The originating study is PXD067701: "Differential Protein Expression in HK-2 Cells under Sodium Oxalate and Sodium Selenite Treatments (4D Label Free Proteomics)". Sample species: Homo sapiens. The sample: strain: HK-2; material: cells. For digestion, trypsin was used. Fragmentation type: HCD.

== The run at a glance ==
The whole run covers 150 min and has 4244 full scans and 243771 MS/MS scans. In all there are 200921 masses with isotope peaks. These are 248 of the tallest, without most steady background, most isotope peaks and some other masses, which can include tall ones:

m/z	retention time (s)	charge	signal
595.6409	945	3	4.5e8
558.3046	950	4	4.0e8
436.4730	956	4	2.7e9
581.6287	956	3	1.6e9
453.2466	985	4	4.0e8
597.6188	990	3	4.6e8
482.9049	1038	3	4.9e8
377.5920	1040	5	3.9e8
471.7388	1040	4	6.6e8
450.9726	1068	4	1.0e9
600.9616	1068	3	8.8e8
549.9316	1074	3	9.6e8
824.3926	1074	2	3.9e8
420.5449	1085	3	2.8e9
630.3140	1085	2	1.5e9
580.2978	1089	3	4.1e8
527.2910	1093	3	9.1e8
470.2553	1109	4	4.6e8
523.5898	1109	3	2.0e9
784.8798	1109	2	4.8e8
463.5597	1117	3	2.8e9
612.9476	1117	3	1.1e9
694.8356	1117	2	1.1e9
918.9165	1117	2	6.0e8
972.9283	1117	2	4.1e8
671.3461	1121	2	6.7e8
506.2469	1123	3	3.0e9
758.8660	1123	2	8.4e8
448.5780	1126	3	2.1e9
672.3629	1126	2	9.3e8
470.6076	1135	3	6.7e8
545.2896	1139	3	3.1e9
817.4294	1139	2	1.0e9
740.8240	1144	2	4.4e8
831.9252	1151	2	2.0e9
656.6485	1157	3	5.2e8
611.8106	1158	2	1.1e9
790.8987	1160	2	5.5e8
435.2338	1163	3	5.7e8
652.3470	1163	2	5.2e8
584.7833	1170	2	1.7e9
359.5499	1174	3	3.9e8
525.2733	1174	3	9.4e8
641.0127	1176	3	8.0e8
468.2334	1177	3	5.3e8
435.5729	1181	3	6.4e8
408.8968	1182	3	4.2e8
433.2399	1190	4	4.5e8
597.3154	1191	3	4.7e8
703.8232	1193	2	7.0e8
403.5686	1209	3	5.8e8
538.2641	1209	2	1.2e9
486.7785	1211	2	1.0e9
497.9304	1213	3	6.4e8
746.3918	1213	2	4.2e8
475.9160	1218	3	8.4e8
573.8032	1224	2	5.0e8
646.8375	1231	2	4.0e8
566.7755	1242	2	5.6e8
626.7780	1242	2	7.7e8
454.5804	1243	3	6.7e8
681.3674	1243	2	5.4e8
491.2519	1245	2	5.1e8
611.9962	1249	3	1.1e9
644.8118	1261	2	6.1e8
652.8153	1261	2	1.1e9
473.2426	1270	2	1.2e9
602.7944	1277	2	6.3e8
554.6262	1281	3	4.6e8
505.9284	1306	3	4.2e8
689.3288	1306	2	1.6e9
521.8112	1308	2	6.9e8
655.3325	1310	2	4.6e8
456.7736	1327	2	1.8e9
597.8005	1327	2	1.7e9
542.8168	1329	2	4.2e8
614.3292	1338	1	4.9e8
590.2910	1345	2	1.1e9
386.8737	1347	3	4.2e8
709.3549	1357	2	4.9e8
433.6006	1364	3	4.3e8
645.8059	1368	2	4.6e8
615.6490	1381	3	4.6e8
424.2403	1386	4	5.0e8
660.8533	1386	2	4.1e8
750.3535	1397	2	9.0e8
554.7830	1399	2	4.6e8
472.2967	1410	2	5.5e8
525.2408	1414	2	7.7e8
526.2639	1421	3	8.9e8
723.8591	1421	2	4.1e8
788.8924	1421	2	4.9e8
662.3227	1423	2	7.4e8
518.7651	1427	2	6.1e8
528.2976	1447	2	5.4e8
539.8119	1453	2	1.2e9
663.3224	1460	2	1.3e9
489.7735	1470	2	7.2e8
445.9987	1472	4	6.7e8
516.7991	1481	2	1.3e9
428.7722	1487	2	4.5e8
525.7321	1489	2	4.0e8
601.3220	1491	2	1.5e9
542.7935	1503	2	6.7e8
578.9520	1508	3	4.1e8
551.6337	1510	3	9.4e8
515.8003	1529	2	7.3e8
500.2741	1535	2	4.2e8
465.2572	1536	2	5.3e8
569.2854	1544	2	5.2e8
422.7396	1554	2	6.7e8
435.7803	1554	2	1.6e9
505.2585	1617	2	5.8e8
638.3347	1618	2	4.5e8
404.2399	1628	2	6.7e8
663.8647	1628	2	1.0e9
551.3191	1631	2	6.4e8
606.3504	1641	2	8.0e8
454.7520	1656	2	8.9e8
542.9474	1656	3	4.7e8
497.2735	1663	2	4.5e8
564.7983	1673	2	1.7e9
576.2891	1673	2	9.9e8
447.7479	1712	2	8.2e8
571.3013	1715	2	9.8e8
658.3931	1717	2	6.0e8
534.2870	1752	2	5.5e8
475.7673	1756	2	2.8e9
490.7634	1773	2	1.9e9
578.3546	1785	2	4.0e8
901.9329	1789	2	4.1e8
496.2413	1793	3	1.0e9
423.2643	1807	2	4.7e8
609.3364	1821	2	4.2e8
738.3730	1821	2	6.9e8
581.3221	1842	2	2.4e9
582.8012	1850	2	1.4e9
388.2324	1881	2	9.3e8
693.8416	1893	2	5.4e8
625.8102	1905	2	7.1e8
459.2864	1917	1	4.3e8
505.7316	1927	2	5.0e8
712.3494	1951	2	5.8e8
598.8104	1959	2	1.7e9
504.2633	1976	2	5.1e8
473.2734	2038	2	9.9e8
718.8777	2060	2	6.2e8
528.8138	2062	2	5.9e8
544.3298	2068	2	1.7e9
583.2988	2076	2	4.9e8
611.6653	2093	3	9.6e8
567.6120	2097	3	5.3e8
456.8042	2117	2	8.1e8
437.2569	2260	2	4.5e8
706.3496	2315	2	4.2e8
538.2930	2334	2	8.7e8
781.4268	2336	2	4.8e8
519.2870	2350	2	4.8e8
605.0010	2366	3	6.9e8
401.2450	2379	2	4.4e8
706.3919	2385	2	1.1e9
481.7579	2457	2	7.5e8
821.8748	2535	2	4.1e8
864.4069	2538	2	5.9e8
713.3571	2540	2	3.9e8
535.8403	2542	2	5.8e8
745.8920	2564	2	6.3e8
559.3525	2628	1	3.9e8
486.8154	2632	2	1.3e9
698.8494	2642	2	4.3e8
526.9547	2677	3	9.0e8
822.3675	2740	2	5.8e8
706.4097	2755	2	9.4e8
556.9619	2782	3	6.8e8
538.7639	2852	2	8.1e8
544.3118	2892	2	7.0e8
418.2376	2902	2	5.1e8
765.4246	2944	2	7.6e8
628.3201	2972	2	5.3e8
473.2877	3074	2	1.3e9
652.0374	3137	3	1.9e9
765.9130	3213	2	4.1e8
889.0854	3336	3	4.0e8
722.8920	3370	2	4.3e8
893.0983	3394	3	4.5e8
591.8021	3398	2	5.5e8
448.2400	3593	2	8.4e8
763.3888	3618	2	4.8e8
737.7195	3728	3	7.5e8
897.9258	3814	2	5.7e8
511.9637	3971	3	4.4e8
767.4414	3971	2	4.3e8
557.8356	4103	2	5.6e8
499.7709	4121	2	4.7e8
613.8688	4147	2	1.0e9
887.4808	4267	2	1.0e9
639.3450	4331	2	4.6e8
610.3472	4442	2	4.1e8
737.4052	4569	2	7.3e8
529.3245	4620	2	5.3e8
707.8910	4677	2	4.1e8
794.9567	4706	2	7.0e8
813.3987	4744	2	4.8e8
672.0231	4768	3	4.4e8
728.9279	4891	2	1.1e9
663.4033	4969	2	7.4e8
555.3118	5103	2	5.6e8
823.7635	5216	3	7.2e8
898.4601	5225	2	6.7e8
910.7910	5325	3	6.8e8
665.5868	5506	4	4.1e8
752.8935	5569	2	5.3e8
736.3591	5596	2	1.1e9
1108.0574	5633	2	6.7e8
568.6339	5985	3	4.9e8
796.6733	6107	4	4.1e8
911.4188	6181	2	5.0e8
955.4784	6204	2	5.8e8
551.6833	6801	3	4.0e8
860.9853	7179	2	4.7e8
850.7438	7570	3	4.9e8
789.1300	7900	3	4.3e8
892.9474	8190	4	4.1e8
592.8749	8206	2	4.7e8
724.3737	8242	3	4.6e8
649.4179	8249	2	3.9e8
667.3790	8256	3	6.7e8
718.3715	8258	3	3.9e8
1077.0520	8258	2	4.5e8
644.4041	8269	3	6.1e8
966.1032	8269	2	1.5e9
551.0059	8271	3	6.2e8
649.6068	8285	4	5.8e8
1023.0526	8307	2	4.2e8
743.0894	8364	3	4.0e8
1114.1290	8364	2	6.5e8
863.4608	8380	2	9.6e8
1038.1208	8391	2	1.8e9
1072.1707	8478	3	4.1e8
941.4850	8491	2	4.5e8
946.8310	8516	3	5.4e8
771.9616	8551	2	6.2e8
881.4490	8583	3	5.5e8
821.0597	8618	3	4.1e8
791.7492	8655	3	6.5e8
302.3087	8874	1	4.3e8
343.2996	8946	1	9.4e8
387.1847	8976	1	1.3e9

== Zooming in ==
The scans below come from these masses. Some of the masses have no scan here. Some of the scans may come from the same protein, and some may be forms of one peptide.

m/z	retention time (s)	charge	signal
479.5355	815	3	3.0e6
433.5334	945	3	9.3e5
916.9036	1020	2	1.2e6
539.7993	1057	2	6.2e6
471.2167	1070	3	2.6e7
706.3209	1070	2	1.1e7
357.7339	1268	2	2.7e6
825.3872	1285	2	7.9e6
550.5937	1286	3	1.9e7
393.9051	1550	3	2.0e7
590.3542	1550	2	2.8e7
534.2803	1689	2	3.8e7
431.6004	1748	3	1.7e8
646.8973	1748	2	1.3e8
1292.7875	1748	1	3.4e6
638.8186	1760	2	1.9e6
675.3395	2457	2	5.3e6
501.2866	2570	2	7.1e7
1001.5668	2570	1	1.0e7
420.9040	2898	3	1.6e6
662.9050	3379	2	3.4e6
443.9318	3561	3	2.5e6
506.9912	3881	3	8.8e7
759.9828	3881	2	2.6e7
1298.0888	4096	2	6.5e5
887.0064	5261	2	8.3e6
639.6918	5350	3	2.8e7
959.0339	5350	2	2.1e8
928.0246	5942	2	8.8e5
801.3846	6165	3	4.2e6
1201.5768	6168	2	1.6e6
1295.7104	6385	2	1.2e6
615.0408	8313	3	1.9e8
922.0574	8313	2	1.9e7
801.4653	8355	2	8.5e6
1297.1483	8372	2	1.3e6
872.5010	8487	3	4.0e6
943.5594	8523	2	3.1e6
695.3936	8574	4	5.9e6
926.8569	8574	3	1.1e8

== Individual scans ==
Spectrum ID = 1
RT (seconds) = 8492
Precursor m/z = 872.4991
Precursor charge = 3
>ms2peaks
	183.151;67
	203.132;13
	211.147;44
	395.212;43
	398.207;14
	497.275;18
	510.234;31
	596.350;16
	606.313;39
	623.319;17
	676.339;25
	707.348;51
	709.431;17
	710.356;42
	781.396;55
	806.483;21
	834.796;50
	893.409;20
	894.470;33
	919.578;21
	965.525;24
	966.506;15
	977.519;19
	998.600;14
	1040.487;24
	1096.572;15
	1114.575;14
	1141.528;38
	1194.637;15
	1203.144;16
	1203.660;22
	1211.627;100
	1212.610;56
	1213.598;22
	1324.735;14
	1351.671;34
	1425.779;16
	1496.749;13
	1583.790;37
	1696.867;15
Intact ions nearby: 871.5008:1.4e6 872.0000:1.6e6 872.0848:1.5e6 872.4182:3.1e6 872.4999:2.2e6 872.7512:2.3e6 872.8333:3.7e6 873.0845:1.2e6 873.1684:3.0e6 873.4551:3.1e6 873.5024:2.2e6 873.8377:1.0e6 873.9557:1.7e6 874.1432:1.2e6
Labelled peaks: y_8 (977.52), y_9 (1114.58), y_10 (1211.63), y_10²⁺ (606.31), y_12 (1425.78), y_13 (1496.75), y_14 (1583.79), y_15 (1696.87), y_22²⁺ (1203.14), y_23³⁺ (834.80), b_2 (211.15), b_8 (806.48), b_9 (919.58), y_9-H2O (1096.57), y_22-NH3²⁺ (1194.64), a_2 (183.15), internal PATQ (398.21), internal PATQV (497.28)
Potential peptides:
1) LPPATQVVLISATLPHEILEMTNK | high
Source protein: Eukaryotic initiation factor 4A-III (EIF4A3, P38919)

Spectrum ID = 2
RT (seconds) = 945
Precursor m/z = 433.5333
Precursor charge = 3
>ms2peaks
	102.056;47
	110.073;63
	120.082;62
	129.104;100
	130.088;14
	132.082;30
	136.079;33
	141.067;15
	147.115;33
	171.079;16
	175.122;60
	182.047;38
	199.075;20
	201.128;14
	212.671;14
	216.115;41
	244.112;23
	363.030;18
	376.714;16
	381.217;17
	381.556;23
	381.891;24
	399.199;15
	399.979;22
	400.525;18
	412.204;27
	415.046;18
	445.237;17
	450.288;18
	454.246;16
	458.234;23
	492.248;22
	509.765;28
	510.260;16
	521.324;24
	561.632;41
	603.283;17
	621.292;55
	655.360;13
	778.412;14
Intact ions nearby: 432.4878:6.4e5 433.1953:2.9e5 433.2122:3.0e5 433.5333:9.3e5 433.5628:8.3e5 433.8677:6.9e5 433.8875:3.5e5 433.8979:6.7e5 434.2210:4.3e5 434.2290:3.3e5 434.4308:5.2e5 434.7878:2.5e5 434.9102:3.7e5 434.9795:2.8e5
Labelled peaks: y_1 (175.12), y_3 (450.29), y_4 (521.32), y_6 (778.41), y_7-H2O²⁺ (445.24), immonium E (102.06), immonium F (120.08)
Potential peptides:
1) DM[+15.9949]EEEQAFKR | low
Source protein: Heterogeneous nuclear ribonucleoprotein K (HNRNPK, P61978), if the peptide is right

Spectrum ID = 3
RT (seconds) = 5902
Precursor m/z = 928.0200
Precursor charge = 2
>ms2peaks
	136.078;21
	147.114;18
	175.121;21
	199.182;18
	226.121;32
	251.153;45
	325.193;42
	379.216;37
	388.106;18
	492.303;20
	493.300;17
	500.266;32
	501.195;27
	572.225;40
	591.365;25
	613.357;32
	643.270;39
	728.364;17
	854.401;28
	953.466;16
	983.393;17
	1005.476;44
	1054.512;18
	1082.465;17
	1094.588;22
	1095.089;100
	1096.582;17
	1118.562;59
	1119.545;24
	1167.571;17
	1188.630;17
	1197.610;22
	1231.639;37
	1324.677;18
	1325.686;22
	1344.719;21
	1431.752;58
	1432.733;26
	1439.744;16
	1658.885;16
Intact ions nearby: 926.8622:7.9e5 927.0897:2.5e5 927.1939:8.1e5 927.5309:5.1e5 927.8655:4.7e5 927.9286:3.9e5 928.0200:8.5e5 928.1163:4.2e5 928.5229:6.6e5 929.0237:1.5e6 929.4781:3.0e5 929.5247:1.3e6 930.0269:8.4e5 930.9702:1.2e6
Labelled peaks: y_1 (175.12), y_4 (500.27), y_6 (728.36), y_8 (1005.48), y_9 (1118.56), y_10 (1231.64), y_11 (1344.72), y_12 (1431.75), y_14 (1658.89), b_3 (325.19), immonium Y (136.08)
Potential peptides:
1) VPQVSLIINYDLPNNR | very high
Source protein: Eukaryotic initiation factor 4A-III (EIF4A3, P38919)

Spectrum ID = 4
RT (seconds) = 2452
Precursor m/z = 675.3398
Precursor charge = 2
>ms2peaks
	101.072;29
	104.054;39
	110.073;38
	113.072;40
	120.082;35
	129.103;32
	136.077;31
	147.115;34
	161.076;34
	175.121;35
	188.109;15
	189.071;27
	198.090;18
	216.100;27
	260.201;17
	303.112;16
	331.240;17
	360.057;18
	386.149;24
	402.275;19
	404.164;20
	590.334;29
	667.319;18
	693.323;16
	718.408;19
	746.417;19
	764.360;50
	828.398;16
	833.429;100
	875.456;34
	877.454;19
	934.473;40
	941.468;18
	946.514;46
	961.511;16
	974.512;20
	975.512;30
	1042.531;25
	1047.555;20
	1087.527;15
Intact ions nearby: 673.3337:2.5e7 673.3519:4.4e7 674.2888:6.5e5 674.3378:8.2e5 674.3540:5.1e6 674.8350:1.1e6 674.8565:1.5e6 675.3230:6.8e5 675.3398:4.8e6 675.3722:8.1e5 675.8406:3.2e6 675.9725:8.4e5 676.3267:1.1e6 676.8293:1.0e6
Labelled peaks: y_1 (175.12), y_5 (693.32), y_6 (764.36), y_7 (877.45), y_8 (934.47), immonium Q (101.07), immonium M (104.05)
Potential peptides:
1) IGGGMGIAMC[+57.0215]VQR | high
Source protein: Acetyl-CoA acetyltransferase, cytosolic (ACAT2, Q9BWD1)

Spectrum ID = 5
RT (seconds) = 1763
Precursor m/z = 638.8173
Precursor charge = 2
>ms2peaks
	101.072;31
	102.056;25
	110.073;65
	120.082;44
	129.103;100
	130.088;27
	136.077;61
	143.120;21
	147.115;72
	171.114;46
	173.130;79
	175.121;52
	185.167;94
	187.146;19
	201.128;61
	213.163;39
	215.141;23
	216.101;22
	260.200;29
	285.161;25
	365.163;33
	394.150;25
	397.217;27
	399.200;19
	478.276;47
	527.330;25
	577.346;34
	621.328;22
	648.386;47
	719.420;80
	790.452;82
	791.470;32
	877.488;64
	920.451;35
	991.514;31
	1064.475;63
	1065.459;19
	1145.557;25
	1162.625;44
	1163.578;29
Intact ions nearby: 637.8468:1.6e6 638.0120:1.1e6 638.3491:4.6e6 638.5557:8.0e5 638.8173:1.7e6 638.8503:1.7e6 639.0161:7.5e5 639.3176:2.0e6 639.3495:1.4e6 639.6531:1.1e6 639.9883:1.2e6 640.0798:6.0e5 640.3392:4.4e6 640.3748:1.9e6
Labelled peaks: y_1 (147.12), y_9 (1064.48), b_2 (213.16), y_1-H2O (129.10), y_1-NH3 (130.09), a_2 (185.17), immonium E (102.06)
Potential peptides:
1) VLDEADEMLNK | very low
Source protein: Eukaryotic initiation factor 4A-III (EIF4A3, P38919), if the peptide is right

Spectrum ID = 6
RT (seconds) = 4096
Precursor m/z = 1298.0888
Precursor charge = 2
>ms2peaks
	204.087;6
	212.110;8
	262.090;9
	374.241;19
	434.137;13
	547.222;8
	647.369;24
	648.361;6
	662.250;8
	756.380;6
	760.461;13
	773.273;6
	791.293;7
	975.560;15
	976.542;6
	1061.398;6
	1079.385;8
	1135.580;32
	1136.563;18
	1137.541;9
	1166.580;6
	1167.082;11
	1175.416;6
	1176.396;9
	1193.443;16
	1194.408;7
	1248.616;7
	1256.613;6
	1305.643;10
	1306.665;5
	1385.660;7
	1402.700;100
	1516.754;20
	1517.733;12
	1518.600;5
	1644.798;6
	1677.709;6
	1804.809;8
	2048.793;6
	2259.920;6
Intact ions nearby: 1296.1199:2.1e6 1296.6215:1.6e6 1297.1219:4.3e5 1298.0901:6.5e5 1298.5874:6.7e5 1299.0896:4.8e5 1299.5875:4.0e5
Labelled peaks: y_3 (374.24), y_5 (647.37), y_9 (1135.58), y_11 (1305.64), y_12 (1402.70), y_13 (1516.75), y_14 (1644.80), b_2 (262.09), b_4 (434.14), b_5 (547.22), b_6 (662.25), b_7 (791.29), b_9 (1079.39), b_10 (1193.44), b_7-H2O (773.27), b_10-H2O (1175.42), b_10-NH3 (1176.40)
Potential peptides:
1) TC[+57.0215]GDIDEC[+57.0215]QNPGIC[+57.0215]SQIC[+57.0215]INLK | very high
Source protein: Very low-density lipoprotein receptor (VLDLR, P98155)

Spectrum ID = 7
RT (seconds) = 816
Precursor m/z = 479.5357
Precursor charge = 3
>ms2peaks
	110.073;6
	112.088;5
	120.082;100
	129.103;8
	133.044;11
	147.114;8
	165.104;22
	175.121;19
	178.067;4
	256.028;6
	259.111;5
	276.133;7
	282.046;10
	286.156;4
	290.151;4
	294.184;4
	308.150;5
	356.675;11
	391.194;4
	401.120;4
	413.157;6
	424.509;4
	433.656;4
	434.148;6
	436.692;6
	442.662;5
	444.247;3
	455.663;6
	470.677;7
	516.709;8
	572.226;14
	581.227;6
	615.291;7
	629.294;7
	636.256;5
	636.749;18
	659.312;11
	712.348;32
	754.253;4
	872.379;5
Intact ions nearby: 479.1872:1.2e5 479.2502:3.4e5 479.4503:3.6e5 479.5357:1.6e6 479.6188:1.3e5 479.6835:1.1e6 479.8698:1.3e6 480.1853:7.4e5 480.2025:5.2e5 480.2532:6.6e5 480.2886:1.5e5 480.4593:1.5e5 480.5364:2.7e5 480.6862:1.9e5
Labelled peaks: y_1 (175.12), y_2 (290.15), y_3 (391.19), y_5 (615.29), y_5²⁺ (308.15), y_6 (712.35), y_6²⁺ (356.68), y_7 (872.38), y_7²⁺ (436.69), y_8²⁺ (516.71), y_9²⁺ (581.23), b_2 (276.13), y_9-H2O²⁺ (572.23), y_10-H2O²⁺ (636.26), y_10-NH3²⁺ (636.75), b_2-NH3 (259.11), immonium H (110.07), immonium R-NH3 (112.09), immonium F (120.08), immonium C(cam) (133.04)
Potential peptides:
1) FQEC[+57.0215]C[+57.0215]PHSTDR | very high
Source protein: Heterogeneous nuclear ribonucleoprotein K (HNRNPK, P61978)

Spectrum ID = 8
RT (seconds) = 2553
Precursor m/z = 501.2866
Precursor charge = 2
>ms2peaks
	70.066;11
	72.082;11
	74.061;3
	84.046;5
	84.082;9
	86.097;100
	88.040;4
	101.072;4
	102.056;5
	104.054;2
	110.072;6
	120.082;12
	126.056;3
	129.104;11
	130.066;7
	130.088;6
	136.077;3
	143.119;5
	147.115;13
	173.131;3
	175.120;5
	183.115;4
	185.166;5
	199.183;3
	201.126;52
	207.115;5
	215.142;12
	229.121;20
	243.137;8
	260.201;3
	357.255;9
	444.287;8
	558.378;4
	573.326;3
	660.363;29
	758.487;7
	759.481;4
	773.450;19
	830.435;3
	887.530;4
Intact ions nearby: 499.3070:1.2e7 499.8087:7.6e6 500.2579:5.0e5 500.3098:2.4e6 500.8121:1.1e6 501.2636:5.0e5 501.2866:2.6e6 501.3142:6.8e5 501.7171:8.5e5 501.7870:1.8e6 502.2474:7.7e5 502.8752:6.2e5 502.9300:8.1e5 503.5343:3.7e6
Labelled peaks: y_1 (147.12), y_2 (260.20), y_3 (357.26), y_4 (444.29), y_5 (573.33), y_6 (660.36), y_7 (773.45), b_2 (229.12), y_1-H2O (129.10), y_1-NH3 (130.09), a_1 (88.04), a_2 (201.13), immonium P (70.07), immonium E-H2O (84.05), immonium K-NH3 (84.08), immonium L/I (86.10), immonium E (102.06)
Potential peptides:
1) DLISESPIK | very high
Source protein: Heterogeneous nuclear ribonucleoprotein K (HNRNPK, P61978)

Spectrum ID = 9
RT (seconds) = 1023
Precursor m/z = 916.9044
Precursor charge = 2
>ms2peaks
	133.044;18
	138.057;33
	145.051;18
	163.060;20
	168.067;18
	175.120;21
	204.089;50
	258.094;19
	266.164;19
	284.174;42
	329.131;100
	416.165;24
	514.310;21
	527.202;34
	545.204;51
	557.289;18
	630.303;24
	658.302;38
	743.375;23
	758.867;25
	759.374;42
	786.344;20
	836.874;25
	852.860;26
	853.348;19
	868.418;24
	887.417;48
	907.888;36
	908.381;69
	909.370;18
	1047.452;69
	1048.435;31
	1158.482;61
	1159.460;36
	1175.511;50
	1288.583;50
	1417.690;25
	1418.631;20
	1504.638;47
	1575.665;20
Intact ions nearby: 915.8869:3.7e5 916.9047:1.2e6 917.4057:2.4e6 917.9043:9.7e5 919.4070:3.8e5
Labelled peaks: y_2 (284.17), y_4 (557.29), y_8 (887.42), y_9 (1047.45), y_10 (1175.51), y_11 (1288.58), y_13 (1504.64), y_14 (1575.67), y_15²⁺ (836.87), b_2 (258.09), b_3 (329.13), b_4 (416.17), b_5 (545.20), b_6 (658.30), b_7 (786.34), y_2-H2O (266.16), y_10-NH3 (1158.48), b_5-H2O (527.20), a_1 (133.04), prec-H2O²⁺ (907.89), prec-NH3²⁺ (908.38)
Potential peptides:
1) C[+57.0215]PASEIQC[+57.0215]GSGEC[+57.0215]IHK | very high
Source protein: Very low-density lipoprotein receptor (VLDLR, P98155)

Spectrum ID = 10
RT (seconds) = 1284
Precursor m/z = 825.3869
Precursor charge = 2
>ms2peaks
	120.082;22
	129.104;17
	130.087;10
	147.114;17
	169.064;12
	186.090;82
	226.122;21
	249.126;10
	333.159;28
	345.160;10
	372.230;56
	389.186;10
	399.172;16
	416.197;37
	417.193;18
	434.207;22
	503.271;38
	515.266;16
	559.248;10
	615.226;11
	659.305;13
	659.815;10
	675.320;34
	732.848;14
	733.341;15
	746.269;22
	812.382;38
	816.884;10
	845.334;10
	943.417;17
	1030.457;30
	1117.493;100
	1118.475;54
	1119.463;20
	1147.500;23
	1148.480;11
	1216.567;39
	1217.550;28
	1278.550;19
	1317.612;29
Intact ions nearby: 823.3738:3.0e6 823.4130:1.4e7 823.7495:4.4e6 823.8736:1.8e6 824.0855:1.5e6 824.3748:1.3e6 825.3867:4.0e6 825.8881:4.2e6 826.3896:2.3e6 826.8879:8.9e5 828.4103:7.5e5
Labelled peaks: y_1 (147.11), y_3 (372.23), y_4 (503.27), y_6 (675.32), y_7 (812.38), y_8 (943.42), y_9 (1030.46), y_10 (1117.49), y_10²⁺ (559.25), y_11 (1216.57), y_12 (1317.61), y_12²⁺ (659.31), y_13²⁺ (732.85), b_2 (186.09), b_3 (333.16), b_4 (434.21), b_11 (1147.50), b_12 (1278.55), y_1-H2O (129.10), y_1-NH3 (130.09), b_2-NH3 (169.06), b_4-H2O (416.20), b_5-H2O (515.27), internal PQ (226.12), internal FT (249.13), immonium F (120.08)
Potential peptides:
1) ANFTVSSMHGDMPQK | very high
Source protein: Eukaryotic initiation factor 4A-III (EIF4A3, P38919)

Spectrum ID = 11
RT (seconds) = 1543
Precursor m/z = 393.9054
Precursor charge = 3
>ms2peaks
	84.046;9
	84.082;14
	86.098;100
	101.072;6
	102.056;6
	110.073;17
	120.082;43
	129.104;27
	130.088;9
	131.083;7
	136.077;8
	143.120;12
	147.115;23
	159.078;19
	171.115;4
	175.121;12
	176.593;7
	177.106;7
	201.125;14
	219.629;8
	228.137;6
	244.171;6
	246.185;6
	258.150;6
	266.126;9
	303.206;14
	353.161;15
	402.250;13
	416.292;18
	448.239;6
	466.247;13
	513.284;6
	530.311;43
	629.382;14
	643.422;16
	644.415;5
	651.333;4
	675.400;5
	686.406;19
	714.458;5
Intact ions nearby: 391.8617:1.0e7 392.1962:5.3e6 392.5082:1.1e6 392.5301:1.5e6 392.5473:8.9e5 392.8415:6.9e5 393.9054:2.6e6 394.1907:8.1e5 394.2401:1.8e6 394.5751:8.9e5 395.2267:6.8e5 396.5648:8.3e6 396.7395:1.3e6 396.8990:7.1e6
Labelled peaks: y_1 (147.12), y_2 (246.19), y_3 (303.21), y_4 (416.29), y_7 (643.42), y_8 (714.46), b_2 (266.13), b_3 (353.16), b_4 (466.25), b_7 (651.33), y_1-H2O (129.10), y_1-NH3 (130.09), b_4-H2O (448.24), internal GI-CO (143.12), internal GI (171.12), internal SL (201.13), internal GGI (228.14), immonium Q-NH3 (84.05), immonium K-NH3 (84.08), immonium L/I (86.10), immonium Q (101.07), immonium H (110.07)
Potential peptides:
1) HQSLAGGIIGVK | very high
Source protein: Heterogeneous nuclear ribonucleoprotein K (HNRNPK, P61978)

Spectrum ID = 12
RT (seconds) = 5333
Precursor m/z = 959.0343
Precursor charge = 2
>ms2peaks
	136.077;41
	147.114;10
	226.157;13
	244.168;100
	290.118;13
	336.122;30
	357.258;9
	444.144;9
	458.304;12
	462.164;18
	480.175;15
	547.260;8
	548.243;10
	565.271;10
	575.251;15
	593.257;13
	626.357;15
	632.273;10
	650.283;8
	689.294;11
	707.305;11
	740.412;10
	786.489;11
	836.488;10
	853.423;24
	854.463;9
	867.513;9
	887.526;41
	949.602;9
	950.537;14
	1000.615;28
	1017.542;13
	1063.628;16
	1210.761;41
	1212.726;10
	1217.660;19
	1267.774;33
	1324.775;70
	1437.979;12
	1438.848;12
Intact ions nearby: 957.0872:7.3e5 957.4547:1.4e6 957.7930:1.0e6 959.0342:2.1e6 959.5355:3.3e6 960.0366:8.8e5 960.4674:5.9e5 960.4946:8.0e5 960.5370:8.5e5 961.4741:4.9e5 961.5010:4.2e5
Labelled peaks: y_1 (147.11), y_2 (244.17), y_3 (357.26), y_4 (458.30), y_7 (786.49), y_8 (887.53), y_9 (1000.62), y_11 (1210.76), y_12 (1267.77), y_13 (1324.78), b_5 (480.18), b_6 (593.26), b_7 (650.28), b_8 (707.31), y_2-H2O (226.16), b_3-H2O (290.12), b_5-H2O (462.16), b_6-H2O (575.25), b_7-H2O (632.27), b_8-H2O (689.29), internal YGD (336.12), immonium Y (136.08)
Potential peptides:
1) GSYGDLGGPIITTQVTIPK | very high
Source protein: Heterogeneous nuclear ribonucleoprotein K (HNRNPK, P61978)

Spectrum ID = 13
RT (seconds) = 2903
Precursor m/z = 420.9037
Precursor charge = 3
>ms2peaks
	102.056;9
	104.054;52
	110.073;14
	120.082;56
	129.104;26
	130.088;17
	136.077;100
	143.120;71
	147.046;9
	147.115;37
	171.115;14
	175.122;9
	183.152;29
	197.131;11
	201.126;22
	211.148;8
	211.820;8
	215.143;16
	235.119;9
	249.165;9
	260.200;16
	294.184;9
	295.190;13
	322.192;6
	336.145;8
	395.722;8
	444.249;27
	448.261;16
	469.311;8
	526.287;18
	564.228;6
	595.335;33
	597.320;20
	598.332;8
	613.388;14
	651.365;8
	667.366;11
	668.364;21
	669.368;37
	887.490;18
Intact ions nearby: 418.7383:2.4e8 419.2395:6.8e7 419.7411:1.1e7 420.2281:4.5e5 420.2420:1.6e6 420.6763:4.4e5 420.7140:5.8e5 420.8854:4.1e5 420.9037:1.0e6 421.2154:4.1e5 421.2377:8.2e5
Labelled peaks: y_1 (147.12), y_2 (260.20), y_6²⁺ (395.72), y_7 (887.49), y_7²⁺ (444.25), y_1-H2O (129.10), y_1-NH3 (130.09), immonium M (104.05), immonium H (110.07), immonium Y (136.08)
Potential peptides:
1) YPLPHMYVIK | moderate
Source protein: Succinate dehydrogenase [ubiquinone] iron-sulfur subunit, mitochondrial (SDHB, P21912), if the peptide is right

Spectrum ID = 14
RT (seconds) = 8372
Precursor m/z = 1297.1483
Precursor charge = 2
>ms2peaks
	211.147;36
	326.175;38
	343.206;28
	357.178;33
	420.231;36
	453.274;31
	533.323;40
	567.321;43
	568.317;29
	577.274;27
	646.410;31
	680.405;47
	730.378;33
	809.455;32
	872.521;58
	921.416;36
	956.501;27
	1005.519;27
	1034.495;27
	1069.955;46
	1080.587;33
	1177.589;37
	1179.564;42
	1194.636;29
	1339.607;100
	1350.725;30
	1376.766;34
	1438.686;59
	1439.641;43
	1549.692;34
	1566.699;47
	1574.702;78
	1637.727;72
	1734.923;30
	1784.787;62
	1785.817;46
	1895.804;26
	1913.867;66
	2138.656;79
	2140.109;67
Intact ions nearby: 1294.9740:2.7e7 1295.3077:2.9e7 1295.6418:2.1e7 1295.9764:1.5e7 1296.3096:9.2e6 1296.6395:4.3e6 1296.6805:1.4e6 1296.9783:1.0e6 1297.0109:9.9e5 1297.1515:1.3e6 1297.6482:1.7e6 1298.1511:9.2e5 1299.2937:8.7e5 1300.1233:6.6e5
Labelled peaks: y_3 (420.23), y_10 (1179.56), y_11 (1339.61), y_13 (1566.70), y_14 (1637.73), y_15 (1784.79), y_16 (1913.87), b_3 (357.18), b_5 (567.32), b_6 (680.41), b_7 (809.46), b_8 (956.50), y_13-NH3 (1549.69), internal PLIE (453.27)
Potential peptides:
1) IQDPLIEFAQVC[+57.0215]SSDEDILC[+57.0215]LK | high
Source protein: Transcription elongation factor SPT6 (SUPT6H, Q7KZ85)

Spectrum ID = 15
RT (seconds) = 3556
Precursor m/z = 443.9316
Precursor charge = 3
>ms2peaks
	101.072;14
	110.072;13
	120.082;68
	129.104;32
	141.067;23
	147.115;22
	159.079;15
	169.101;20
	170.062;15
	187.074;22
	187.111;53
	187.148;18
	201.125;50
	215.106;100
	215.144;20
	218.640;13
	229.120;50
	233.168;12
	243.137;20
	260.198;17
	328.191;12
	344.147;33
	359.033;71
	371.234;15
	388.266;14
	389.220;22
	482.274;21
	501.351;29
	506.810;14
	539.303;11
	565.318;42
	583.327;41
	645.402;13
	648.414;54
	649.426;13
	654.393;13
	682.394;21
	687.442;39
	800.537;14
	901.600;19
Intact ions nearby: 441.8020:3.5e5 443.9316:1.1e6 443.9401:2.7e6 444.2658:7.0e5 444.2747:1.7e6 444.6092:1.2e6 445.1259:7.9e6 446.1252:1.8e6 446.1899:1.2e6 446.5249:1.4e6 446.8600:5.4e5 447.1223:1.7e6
Labelled peaks: y_1 (147.12), y_6 (687.44), y_7 (800.54), b_2 (187.07), y_1-H2O (129.10), y_9-H2O²⁺ (506.81), b_11-H2O²⁺ (583.33), a_2 (159.08)
Potential peptides:
1) ADIETIGEILKK | low
Source protein: Heterogeneous nuclear ribonucleoprotein K (HNRNPK, P61978), if the peptide is right

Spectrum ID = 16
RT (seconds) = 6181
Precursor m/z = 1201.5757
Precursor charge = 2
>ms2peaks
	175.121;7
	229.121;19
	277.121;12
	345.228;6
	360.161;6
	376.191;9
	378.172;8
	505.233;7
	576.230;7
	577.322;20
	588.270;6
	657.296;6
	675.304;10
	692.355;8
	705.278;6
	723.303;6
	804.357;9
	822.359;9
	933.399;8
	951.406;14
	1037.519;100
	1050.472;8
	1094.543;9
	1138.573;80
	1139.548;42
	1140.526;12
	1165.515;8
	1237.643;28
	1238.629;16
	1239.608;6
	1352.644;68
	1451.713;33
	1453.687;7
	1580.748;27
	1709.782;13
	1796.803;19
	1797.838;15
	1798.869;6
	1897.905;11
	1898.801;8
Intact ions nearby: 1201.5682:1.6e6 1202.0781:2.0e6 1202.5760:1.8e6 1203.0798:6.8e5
Labelled peaks: y_1 (175.12), y_3 (345.23), y_5 (577.32), y_6 (692.36), y_9 (1037.52), y_10 (1138.57), y_11 (1237.64), y_12 (1352.64), y_13 (1451.71), y_17 (1897.91), b_2 (229.12), b_3 (376.19), b_4 (505.23), b_7 (822.36), b_8 (951.41), b_9 (1050.47), b_10 (1165.52), b_5-H2O (588.27), b_6-H2O (675.30), b_7-H2O (804.36), b_8-H2O (933.40), internal EF (277.12), internal FET-H2O (360.16), internal FET (378.17)
Potential peptides:
1) VEFETSEEVDVTPTFDTMGLR | very high
Source protein: Eukaryotic initiation factor 4A-III (EIF4A3, P38919)

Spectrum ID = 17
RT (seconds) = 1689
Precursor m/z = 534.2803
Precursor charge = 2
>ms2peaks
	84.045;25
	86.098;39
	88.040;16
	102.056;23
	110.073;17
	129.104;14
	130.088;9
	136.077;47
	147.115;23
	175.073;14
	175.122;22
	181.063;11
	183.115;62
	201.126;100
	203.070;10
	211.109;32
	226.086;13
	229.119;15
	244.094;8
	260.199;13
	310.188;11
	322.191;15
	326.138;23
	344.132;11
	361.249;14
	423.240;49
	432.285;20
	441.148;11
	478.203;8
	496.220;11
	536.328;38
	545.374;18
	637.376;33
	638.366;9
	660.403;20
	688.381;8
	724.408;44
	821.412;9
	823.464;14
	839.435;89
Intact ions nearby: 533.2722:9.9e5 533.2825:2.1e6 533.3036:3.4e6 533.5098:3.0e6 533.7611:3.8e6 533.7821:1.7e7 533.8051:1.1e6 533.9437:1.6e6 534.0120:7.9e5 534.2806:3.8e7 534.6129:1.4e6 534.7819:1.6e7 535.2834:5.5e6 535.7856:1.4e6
Labelled peaks: y_1 (175.12), y_2 (322.19), y_3 (423.24), y_4 (536.33), y_5 (637.38), y_6 (724.41), y_7 (839.44), b_2 (229.12), y_5-H2O²⁺ (310.19), b_2-H2O (211.11), b_3-H2O (326.14), a_1 (102.06), a_2 (201.13), internal DS-CO (175.07), internal DS (203.07), immonium E-H2O (84.05), immonium L/I (86.10), immonium D (88.04)
Potential peptides:
1) EVDSTLTFR | very high
Source protein: Succinate dehydrogenase [ubiquinone] iron-sulfur subunit, mitochondrial (SDHB, P21912)

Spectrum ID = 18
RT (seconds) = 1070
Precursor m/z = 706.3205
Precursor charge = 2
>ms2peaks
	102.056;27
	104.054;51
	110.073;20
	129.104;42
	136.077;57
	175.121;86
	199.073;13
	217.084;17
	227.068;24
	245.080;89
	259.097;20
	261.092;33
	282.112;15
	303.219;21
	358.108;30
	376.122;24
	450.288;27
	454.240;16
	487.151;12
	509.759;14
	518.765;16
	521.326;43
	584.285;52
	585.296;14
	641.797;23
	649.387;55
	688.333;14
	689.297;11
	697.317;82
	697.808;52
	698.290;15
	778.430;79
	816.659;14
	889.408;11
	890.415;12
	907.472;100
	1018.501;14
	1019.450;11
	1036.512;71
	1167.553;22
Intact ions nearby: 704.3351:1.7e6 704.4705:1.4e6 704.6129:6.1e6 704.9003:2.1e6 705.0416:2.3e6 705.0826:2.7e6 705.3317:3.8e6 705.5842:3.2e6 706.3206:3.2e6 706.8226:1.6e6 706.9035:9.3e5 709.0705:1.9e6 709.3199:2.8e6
Labelled peaks: y_1 (175.12), y_2 (303.22), y_3 (450.29), y_4 (521.33), y_5 (649.39), y_6 (778.43), y_7 (907.47), y_7²⁺ (454.24), y_8 (1036.51), y_8²⁺ (518.77), y_9 (1167.55), y_9²⁺ (584.29), y_10²⁺ (641.80), b_2 (245.08), b_3 (376.12), y_8-H2O (1018.50), y_8-H2O²⁺ (509.76), b_2-H2O (227.07), b_3-H2O (358.11), b_4-H2O (487.15), a_1 (102.06), a_2 (217.08), prec-H2O²⁺ (697.32), prec-NH3²⁺ (697.81), internal EE (259.10), internal ME (261.09), immonium M (104.05)
Potential peptides:
1) EDMEEEQAFKR | very high
Source protein: Heterogeneous nuclear ribonucleoprotein K (HNRNPK, P61978)

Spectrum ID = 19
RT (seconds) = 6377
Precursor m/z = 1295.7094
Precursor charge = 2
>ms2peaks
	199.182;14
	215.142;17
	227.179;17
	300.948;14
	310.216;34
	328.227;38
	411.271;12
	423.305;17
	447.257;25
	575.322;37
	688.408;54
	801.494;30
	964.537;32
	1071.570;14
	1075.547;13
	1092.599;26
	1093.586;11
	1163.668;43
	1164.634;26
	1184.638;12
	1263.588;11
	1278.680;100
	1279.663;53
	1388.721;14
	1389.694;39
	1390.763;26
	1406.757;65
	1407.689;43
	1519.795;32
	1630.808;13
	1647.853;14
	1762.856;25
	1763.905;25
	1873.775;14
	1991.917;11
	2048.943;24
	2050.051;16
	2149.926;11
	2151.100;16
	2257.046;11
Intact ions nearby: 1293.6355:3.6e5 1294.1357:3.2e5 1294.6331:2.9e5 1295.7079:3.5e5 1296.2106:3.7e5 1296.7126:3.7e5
Labelled peaks: y_4 (447.26), y_5 (575.32), y_6 (688.41), y_7 (801.49), y_8 (964.54), y_9 (1092.60), y_11 (1278.68), y_13 (1519.80), y_14 (1647.85), y_19²⁺ (1075.55), b_2 (227.18), b_3 (328.23), b_10 (1071.57), b_11 (1184.64), y_12-H2O (1388.72), y_12-NH3 (1389.69), b_3-H2O (310.22), b_4-H2O (423.31), a_2 (199.18)
Potential peptides:
1) IITITGTQDQIQN[+0.9840]AQYLLQNSVK | low
2) IITITGTQDQIQNAQ[+0.9840]YLLQNSVK | low
Source protein: Heterogeneous nuclear ribonucleoprotein K (HNRNPK, P61978)

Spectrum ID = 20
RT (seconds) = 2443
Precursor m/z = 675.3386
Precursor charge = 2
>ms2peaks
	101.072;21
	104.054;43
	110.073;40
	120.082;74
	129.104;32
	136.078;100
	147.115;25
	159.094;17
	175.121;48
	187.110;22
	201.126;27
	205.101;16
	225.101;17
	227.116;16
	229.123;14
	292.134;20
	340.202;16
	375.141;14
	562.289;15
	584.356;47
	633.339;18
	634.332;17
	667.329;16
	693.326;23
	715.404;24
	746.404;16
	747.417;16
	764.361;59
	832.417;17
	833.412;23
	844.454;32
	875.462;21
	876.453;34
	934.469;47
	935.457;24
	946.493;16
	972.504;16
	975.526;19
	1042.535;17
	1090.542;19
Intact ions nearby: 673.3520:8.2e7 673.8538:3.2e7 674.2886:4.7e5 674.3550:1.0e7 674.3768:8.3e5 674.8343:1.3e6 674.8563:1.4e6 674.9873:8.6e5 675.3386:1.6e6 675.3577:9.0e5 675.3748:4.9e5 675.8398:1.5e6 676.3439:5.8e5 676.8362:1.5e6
The same precursor as scan 4 and at about the same time. The peaks in common include that scan's y_1, y_5, y_6 and y_8.
Labelled peaks: y_1 (175.12), y_5 (693.33), y_6 (764.36), y_8 (934.47), immonium Q (101.07), immonium M (104.05)
Potential peptides:
1) IGGGMGIAMC[+57.0215]VQR | moderate
Source protein: Acetyl-CoA acetyltransferase, cytosolic (ACAT2, Q9BWD1), if the peptide is right

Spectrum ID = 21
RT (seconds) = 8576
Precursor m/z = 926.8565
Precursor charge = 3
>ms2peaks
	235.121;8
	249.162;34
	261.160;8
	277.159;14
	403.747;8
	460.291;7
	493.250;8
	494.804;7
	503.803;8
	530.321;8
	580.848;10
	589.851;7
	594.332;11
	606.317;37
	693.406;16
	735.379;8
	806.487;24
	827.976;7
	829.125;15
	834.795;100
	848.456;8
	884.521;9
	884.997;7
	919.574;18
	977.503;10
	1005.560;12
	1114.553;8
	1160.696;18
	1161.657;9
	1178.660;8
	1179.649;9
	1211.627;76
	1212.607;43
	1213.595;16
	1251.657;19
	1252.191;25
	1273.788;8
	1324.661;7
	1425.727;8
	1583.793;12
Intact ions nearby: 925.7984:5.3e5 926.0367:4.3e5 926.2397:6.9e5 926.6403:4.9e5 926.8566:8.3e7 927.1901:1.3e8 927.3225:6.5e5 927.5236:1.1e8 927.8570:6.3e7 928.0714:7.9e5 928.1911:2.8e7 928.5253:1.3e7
Compared with scan 1, this peptide measures about 163.07 Da heavier. The peaks in common include scan 1's y_8, y_9, y_10, y_10²⁺ and y_14.
Labelled peaks: y_2 (261.16), y_4 (493.25), y_6 (735.38), y_7 (848.46), y_8 (977.50), y_9 (1114.55), y_10 (1211.63), y_10²⁺ (606.32), y_12 (1425.73), y_14 (1583.79), b_2 (277.16), b_11-NH3 (1178.66), a_2 (249.16), internal PPATQV (594.33)
Potential peptides:
1) YLPPATQVVLISATLPHEILEMTNK | high
Source protein: Eukaryotic initiation factor 4A-III (EIF4A3, P38919)

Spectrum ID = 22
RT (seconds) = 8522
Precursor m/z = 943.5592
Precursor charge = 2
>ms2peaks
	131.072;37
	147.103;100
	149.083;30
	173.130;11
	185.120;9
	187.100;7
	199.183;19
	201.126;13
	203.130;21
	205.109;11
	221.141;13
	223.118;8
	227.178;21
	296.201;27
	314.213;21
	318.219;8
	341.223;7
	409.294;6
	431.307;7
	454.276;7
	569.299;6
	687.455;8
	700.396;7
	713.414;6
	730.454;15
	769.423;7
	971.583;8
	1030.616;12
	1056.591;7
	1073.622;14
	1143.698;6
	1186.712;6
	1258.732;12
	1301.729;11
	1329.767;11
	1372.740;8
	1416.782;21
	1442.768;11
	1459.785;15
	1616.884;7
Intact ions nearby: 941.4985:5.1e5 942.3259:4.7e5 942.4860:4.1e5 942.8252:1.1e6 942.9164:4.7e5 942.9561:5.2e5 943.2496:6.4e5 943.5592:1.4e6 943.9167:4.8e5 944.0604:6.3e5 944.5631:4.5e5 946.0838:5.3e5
Labelled peaks: y_2 (318.22), y_3 (431.31), y_6 (730.45), y_9 (1073.62), y_10 (1186.71), y_11 (1301.73), y_13 (1459.79), b_2 (227.18), b_3 (314.21), b_7 (700.40), y_6-NH3 (713.41), y_9-NH3 (1056.59), y_13-NH3 (1442.77), b_3-H2O (296.20), a_2 (199.18)
Potential peptides:
1) ILSISADIETIGEILK[+43.0058]K | moderate
2) ILSISADIETIGEILKK[+43.0058] | very low
Source protein: Heterogeneous nuclear ribonucleoprotein K (HNRNPK, P61978)

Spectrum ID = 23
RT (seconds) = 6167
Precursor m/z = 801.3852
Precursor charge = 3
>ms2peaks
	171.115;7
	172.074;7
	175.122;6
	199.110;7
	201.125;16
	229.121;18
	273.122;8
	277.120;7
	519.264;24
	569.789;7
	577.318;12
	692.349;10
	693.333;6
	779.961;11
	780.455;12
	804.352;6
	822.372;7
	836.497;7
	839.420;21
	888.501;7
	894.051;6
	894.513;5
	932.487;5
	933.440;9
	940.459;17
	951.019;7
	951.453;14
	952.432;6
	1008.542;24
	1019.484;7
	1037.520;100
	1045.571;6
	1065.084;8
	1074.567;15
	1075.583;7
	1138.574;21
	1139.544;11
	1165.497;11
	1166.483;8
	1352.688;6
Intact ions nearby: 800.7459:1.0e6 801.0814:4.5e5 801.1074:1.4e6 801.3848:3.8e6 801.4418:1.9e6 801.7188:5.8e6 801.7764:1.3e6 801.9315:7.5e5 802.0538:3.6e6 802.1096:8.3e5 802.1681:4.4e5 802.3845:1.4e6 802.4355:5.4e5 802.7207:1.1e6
The same neutral mass as scan 16, in a different charge state and at about the same time. The peaks in common include scan 16's b_2, b_7, b_10, y_1, y_5, y_6, y_9 and y_10.
Labelled peaks: y_1 (175.12), y_5 (577.32), y_6 (692.35), y_7 (839.42), y_8 (940.46), y_9 (1037.52), y_9²⁺ (519.26), y_10 (1138.57), y_10²⁺ (569.79), y_12 (1352.69), b_2 (229.12), b_7 (822.37), b_10 (1165.50), b_7-H2O (804.35), a_2 (201.13), internal GL (171.12), internal TP (199.11), internal EF (277.12)
Potential peptides:
1) VEFETSEEVDVTPTFDTMGLR | high
Source protein: Eukaryotic initiation factor 4A-III (EIF4A3, P38919)

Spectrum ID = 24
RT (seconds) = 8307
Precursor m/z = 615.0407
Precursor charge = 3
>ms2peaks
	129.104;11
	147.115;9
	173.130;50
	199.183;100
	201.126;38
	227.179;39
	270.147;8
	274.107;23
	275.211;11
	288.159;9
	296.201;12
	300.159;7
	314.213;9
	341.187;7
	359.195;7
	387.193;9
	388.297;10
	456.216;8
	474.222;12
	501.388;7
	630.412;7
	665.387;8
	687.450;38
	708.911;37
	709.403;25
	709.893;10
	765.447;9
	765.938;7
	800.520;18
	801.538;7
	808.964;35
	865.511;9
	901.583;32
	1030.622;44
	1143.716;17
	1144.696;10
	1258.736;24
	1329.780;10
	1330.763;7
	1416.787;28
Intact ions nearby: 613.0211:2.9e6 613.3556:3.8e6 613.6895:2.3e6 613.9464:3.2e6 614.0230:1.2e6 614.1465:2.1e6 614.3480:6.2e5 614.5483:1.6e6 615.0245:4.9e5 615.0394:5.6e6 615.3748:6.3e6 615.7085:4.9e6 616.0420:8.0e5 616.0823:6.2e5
Labelled peaks: y_1 (147.12), y_2 (275.21), y_3 (388.30), y_4 (501.39), y_5 (630.41), y_6 (687.45), y_7 (800.52), y_8 (901.58), y_9 (1030.62), y_10 (1143.72), y_11 (1258.74), y_12 (1329.78), y_12²⁺ (665.39), y_13 (1416.79), y_13²⁺ (708.91), y_14²⁺ (765.45), y_15²⁺ (808.96), y_16²⁺ (865.51), b_2 (227.18), b_3 (314.21), y_1-H2O (129.10), b_3-H2O (296.20), a_2 (199.18), internal LS-CO (173.13), internal LS (201.13), internal SIS-H2O (270.15), internal SAD (274.11), internal SIS (288.16), internal ADI (300.16), internal SISA (359.20), internal ISAD (387.19)
Potential peptides:
1) ILSISADIETIGEILKK | very high
Source protein: Heterogeneous nuclear ribonucleoprotein K (HNRNPK, P61978)

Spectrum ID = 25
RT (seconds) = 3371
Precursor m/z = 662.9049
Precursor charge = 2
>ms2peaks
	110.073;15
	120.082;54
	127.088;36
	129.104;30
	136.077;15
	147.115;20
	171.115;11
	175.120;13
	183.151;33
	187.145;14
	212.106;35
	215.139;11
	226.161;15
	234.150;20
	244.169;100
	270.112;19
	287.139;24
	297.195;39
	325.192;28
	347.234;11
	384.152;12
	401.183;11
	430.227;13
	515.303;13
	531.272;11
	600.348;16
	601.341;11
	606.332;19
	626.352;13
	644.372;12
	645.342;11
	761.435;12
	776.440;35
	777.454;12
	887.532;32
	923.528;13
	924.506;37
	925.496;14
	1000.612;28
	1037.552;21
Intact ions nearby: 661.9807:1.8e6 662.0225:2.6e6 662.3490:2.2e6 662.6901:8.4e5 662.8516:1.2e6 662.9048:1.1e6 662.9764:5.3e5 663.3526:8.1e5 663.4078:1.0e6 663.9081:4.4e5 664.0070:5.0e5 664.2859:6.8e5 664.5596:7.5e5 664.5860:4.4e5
Relative to scan 12, the neutral mass is about 592.26 Da lighter. Recurring here: that scan's y_1, y_2, y_8 and y_9.
Labelled peaks: y_1 (147.12), y_2 (244.17), y_8 (887.53), y_9 (1000.61), b_3 (212.11), b_4 (325.19), y_1-H2O (129.10), a_4 (297.20)
Potential peptides:
1) GGPIITTQVTIPK | high
Source protein: Heterogeneous nuclear ribonucleoprotein K (HNRNPK, P61978)

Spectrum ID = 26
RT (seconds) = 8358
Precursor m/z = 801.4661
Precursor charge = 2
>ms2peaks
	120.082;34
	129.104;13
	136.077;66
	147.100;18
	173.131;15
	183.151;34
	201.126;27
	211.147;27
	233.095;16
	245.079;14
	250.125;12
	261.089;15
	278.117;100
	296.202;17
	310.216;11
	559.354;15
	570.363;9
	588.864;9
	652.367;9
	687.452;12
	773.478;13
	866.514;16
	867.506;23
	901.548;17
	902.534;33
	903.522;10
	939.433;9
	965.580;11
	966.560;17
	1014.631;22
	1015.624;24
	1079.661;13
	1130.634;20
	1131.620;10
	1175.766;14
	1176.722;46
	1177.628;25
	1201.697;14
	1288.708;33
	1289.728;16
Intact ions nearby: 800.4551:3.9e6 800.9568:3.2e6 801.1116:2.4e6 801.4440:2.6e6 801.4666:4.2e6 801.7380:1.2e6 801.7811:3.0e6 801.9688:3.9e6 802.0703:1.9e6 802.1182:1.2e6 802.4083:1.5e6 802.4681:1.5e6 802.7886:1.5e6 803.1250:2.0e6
Labelled peaks: y_5 (559.35), y_7 (773.48), y_8 (902.53), y_9 (1015.62), y_10 (1130.63), y_11 (1201.70), y_12 (1288.71), b_2 (201.13), y_1-H2O (129.10), b_3-H2O (296.20), a_2 (173.13)
Potential peptides:
1) LSISADIETIGEILK | high
Source protein: Heterogeneous nuclear ribonucleoprotein K (HNRNPK, P61978)

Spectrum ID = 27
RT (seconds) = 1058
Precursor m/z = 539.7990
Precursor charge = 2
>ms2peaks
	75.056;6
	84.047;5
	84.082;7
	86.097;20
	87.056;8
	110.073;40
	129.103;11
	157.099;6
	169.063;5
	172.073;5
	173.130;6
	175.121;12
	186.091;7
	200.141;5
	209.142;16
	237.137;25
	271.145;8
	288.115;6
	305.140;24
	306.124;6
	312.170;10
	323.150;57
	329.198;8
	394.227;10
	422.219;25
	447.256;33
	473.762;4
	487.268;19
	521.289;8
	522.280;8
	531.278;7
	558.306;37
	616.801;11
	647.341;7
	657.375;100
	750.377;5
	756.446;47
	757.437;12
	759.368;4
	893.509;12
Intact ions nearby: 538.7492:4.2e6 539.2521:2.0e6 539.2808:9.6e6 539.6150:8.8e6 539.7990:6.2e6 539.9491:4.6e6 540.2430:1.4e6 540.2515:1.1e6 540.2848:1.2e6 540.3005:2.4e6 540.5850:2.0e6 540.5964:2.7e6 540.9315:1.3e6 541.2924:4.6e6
Labelled peaks: y_1 (175.12), y_3 (329.20), y_5 (487.27), y_6 (558.31), y_7 (657.38), y_8 (756.45), y_9 (893.51), y_9²⁺ (447.26), b_2 (186.09), b_3 (323.15), b_4 (422.22), b_5 (521.29), y_3-NH3 (312.17), y_6-NH3²⁺ (271.15), b_2-NH3 (169.06), b_3-H2O (305.14), b_3-NH3 (306.12), a_4 (394.23), prec-NH3²⁺ (531.28), internal HV-CO (209.14), internal HV (237.14), immonium Q-NH3 (84.05), immonium H (110.07)
Potential peptides:
1) GQHVVAGTPGR | very high
Source protein: Eukaryotic initiation factor 4A-III (EIF4A3, P38919)

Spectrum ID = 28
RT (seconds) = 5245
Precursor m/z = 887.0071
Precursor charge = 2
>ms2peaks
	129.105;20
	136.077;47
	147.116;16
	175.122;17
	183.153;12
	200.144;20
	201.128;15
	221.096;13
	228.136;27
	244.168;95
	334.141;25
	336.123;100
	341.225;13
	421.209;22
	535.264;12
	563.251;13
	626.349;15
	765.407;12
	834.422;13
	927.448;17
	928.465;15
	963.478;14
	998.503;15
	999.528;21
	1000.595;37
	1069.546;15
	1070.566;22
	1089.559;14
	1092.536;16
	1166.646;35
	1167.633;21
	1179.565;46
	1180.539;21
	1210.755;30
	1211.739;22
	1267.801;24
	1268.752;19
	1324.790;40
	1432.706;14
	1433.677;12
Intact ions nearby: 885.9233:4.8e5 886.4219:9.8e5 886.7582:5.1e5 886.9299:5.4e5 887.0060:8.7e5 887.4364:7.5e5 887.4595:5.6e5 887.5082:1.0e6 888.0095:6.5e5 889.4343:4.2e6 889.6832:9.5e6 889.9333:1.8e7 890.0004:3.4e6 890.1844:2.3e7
Relative to scan 12, the neutral mass is about 144.05 Da lighter. Shared peaks include that scan's y_1, y_2, y_9, y_11 and y_13. Shifted by that mass: scan 12's b_5 to 336.12 (b_3 here), b_8 to 563.25 (b_6 here).
Labelled peaks: y_1 (147.12), y_2 (244.17), y_9 (1000.60), y_11 (1210.76), y_13 (1324.79), b_2 (221.10), b_3 (336.12), b_6 (563.25), y_1-H2O (129.11), b_11-H2O (1070.57), internal QV (228.14), immonium Y (136.08)
Potential peptides:
1) YGDLGGPIITTQVTIPK | high
Source protein: Heterogeneous nuclear ribonucleoprotein K (HNRNPK, P61978)

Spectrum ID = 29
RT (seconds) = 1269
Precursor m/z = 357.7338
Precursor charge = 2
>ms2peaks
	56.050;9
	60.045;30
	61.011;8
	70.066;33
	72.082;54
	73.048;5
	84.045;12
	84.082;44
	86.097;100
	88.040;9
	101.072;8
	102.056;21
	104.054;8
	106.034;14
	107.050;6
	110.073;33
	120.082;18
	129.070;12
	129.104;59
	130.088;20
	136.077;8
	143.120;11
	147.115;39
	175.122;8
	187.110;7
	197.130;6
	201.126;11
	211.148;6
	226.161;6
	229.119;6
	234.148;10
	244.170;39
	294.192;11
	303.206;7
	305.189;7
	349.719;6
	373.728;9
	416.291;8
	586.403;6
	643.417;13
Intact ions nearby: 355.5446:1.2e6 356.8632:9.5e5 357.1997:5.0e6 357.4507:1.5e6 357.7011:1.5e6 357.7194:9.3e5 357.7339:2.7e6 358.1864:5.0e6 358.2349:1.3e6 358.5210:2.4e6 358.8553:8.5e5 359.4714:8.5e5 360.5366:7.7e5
Compared with scan 11, the neutral mass is about 465.24 Da lighter. Recurring here: scan 11's y_1, y_3, y_4 and y_7.
Labelled peaks: y_1 (147.12), y_3 (303.21), y_4 (416.29), y_6 (586.40), y_7 (643.42), b_2 (129.07), y_1-H2O (129.10), y_1-NH3 (130.09), a_2 (101.07), immonium V (72.08), immonium K-NH3 (84.08), immonium L/I (86.10)
Potential peptides:
1) AGGIIGVK | very high
Source protein: Heterogeneous nuclear ribonucleoprotein K (HNRNPK, P61978)

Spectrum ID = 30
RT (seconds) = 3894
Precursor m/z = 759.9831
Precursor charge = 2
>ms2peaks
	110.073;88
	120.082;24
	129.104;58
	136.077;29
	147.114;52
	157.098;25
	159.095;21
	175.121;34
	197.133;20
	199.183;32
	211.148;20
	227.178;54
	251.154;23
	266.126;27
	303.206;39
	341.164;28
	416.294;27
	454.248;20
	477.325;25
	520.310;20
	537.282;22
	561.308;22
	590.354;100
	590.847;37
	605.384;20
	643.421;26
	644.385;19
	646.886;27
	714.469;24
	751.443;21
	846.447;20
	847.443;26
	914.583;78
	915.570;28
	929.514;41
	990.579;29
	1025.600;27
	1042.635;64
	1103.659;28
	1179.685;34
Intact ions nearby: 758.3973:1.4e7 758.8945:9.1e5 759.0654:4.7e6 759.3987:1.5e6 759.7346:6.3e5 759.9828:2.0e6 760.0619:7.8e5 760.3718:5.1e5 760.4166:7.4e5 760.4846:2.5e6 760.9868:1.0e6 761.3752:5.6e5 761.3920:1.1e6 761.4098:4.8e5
Against scan 11, this peptide measures about 339.26 Da heavier. The peaks in common include scan 11's y_1, y_3, y_4, y_7 and y_8. Shifted by that mass: scan 11's b_2 to 605.38 (b_5 here), b_7 to 990.58 (b_10 here).
Labelled peaks: y_1 (147.11), y_3 (303.21), y_4 (416.29), y_7 (643.42), y_8 (714.47), y_10 (914.58), y_11 (1042.64), y_12 (1179.69), y_12²⁺ (590.35), y_13²⁺ (646.89), b_2 (227.18), b_4 (477.33), b_5 (605.38), b_10 (990.58), b_11 (1103.66), y_1-H2O (129.10), y_11-NH3 (1025.60), a_2 (199.18), internal GV (157.10), internal IH (251.15), internal HQ (266.13), immonium H (110.07)
Potential peptides:
1) LLIHQSLAGGIIGVK | very high
Source protein: Heterogeneous nuclear ribonucleoprotein K (HNRNPK, P61978)

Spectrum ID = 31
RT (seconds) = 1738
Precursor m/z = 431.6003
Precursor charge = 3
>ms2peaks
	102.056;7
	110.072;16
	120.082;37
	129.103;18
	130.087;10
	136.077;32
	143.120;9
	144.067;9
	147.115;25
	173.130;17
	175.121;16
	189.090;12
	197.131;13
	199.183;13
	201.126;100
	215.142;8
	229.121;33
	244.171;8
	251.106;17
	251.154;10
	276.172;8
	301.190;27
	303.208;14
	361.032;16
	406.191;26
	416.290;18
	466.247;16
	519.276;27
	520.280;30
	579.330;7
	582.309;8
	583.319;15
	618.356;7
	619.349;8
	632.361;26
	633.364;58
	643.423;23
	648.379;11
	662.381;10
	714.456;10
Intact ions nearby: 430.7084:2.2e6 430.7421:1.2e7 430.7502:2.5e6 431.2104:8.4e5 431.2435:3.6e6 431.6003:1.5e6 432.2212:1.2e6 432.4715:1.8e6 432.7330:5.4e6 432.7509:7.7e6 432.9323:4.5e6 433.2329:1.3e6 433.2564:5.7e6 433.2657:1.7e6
Relative to scan 11, the neutral mass is about 113.08 Da heavier. The peaks in common include scan 11's y_1, y_3, y_4, y_7 and y_8. Shifted by that mass: scan 11's b_3 to 466.25 (b_4 here), b_4 to 579.33 (b_5 here).
Labelled peaks: y_1 (147.12), y_3 (303.21), y_4 (416.29), y_7 (643.42), y_8 (714.46), b_2 (251.15), b_4 (466.25), b_5 (579.33), y_1-H2O (129.10), y_1-NH3 (130.09), b_6-H2O (632.36), immonium H (110.07)
Potential peptides:
1) IHQSLAGGIIGVK | very high
Source protein: Heterogeneous nuclear ribonucleoprotein K (HNRNPK, P61978)

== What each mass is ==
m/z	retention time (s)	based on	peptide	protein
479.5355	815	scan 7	FQEC[+57.0215]C[+57.0215]PHSTDR	HNRNPK
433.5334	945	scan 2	DM[+15.9949]EEEQAFKR (only a guess)	HNRNPK, if the peptide is right
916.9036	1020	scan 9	C[+57.0215]PASEIQC[+57.0215]GSGEC[+57.0215]IHK	VLDLR
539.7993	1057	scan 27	GQHVVAGTPGR	EIF4A3
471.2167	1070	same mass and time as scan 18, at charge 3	EDMEEEQAFKR	HNRNPK
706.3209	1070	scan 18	EDMEEEQAFKR	HNRNPK
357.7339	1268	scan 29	AGGIIGVK	HNRNPK
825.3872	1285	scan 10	ANFTVSSMHGDMPQK	EIF4A3
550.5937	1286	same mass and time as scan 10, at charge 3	ANFTVSSMHGDMPQK	EIF4A3
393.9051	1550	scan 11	HQSLAGGIIGVK	HNRNPK
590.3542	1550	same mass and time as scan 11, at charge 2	HQSLAGGIIGVK	HNRNPK
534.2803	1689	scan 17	EVDSTLTFR	SDHB
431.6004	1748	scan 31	IHQSLAGGIIGVK	HNRNPK
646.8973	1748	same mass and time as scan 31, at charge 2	IHQSLAGGIIGVK	HNRNPK
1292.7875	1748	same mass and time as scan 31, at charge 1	IHQSLAGGIIGVK	HNRNPK
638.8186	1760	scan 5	VLDEADEMLNK (only a guess)	EIF4A3, if the peptide is right
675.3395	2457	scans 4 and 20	IGGGMGIAMC[+57.0215]VQR	ACAT2
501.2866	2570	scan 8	DLISESPIK	HNRNPK
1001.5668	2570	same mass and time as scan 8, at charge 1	DLISESPIK	HNRNPK
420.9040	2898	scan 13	YPLPHMYVIK (uncertain)	SDHB, if the peptide is right
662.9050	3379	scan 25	GGPIITTQVTIPK	HNRNPK
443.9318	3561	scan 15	ADIETIGEILKK (uncertain)	HNRNPK, if the peptide is right
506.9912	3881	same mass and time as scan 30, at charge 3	LLIHQSLAGGIIGVK	HNRNPK
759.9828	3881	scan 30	LLIHQSLAGGIIGVK	HNRNPK
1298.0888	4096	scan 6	TC[+57.0215]GDIDEC[+57.0215]QNPGIC[+57.0215]SQIC[+57.0215]INLK	VLDLR
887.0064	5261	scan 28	YGDLGGPIITTQVTIPK	HNRNPK
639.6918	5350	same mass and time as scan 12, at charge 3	GSYGDLGGPIITTQVTIPK	HNRNPK
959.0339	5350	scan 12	GSYGDLGGPIITTQVTIPK	HNRNPK
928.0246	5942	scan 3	VPQVSLIINYDLPNNR	EIF4A3
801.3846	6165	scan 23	VEFETSEEVDVTPTFDTMGLR	EIF4A3
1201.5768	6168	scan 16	VEFETSEEVDVTPTFDTMGLR	EIF4A3
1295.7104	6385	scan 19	IITITGTQDQIQN[+0.9840]AQYLLQNSVK (site uncertain)	HNRNPK
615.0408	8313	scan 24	ILSISADIETIGEILKK	HNRNPK
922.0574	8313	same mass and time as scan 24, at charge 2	ILSISADIETIGEILKK	HNRNPK
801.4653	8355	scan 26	LSISADIETIGEILK	HNRNPK
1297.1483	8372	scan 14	IQDPLIEFAQVC[+57.0215]SSDEDILC[+57.0215]LK	SUPT6H
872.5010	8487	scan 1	LPPATQVVLISATLPHEILEMTNK	EIF4A3
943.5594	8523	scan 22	ILSISADIETIGEILK[+43.0058]K (site uncertain)	HNRNPK
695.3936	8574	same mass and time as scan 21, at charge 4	YLPPATQVVLISATLPHEILEMTNK	EIF4A3
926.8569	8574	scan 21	YLPPATQVVLISATLPHEILEMTNK	EIF4A3

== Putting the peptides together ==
- Scans 1, 3, 10, 16, 21, 23 and 27: 6 peptides of Eukaryotic initiation factor 4A-III (EIF4A3, P38919). These scans cover residues 26-46, 156-166, 207-231, 300-314 and 343-358 of its 411 residues. Scan 5 may belong here too.
- Scans 6 and 9: 2 peptides of Very low-density lipoprotein receptor (VLDLR, P98155). These scans cover residues 239-254 and 393-414 of its 873 residues.
- Scans 7, 8, 11, 12, 18, 19, 22, 24, 25, 26, 28, 29, 30 and 31: 13 peptides of Heterogeneous nuclear ribonucleoprotein K (HNRNPK, P61978). These scans cover residues 25-35, 87-103, 149-163, 181-191, 211-219, 378-396 and 434-456 of its 463 residues. Scans 2 and 15 may belong here too.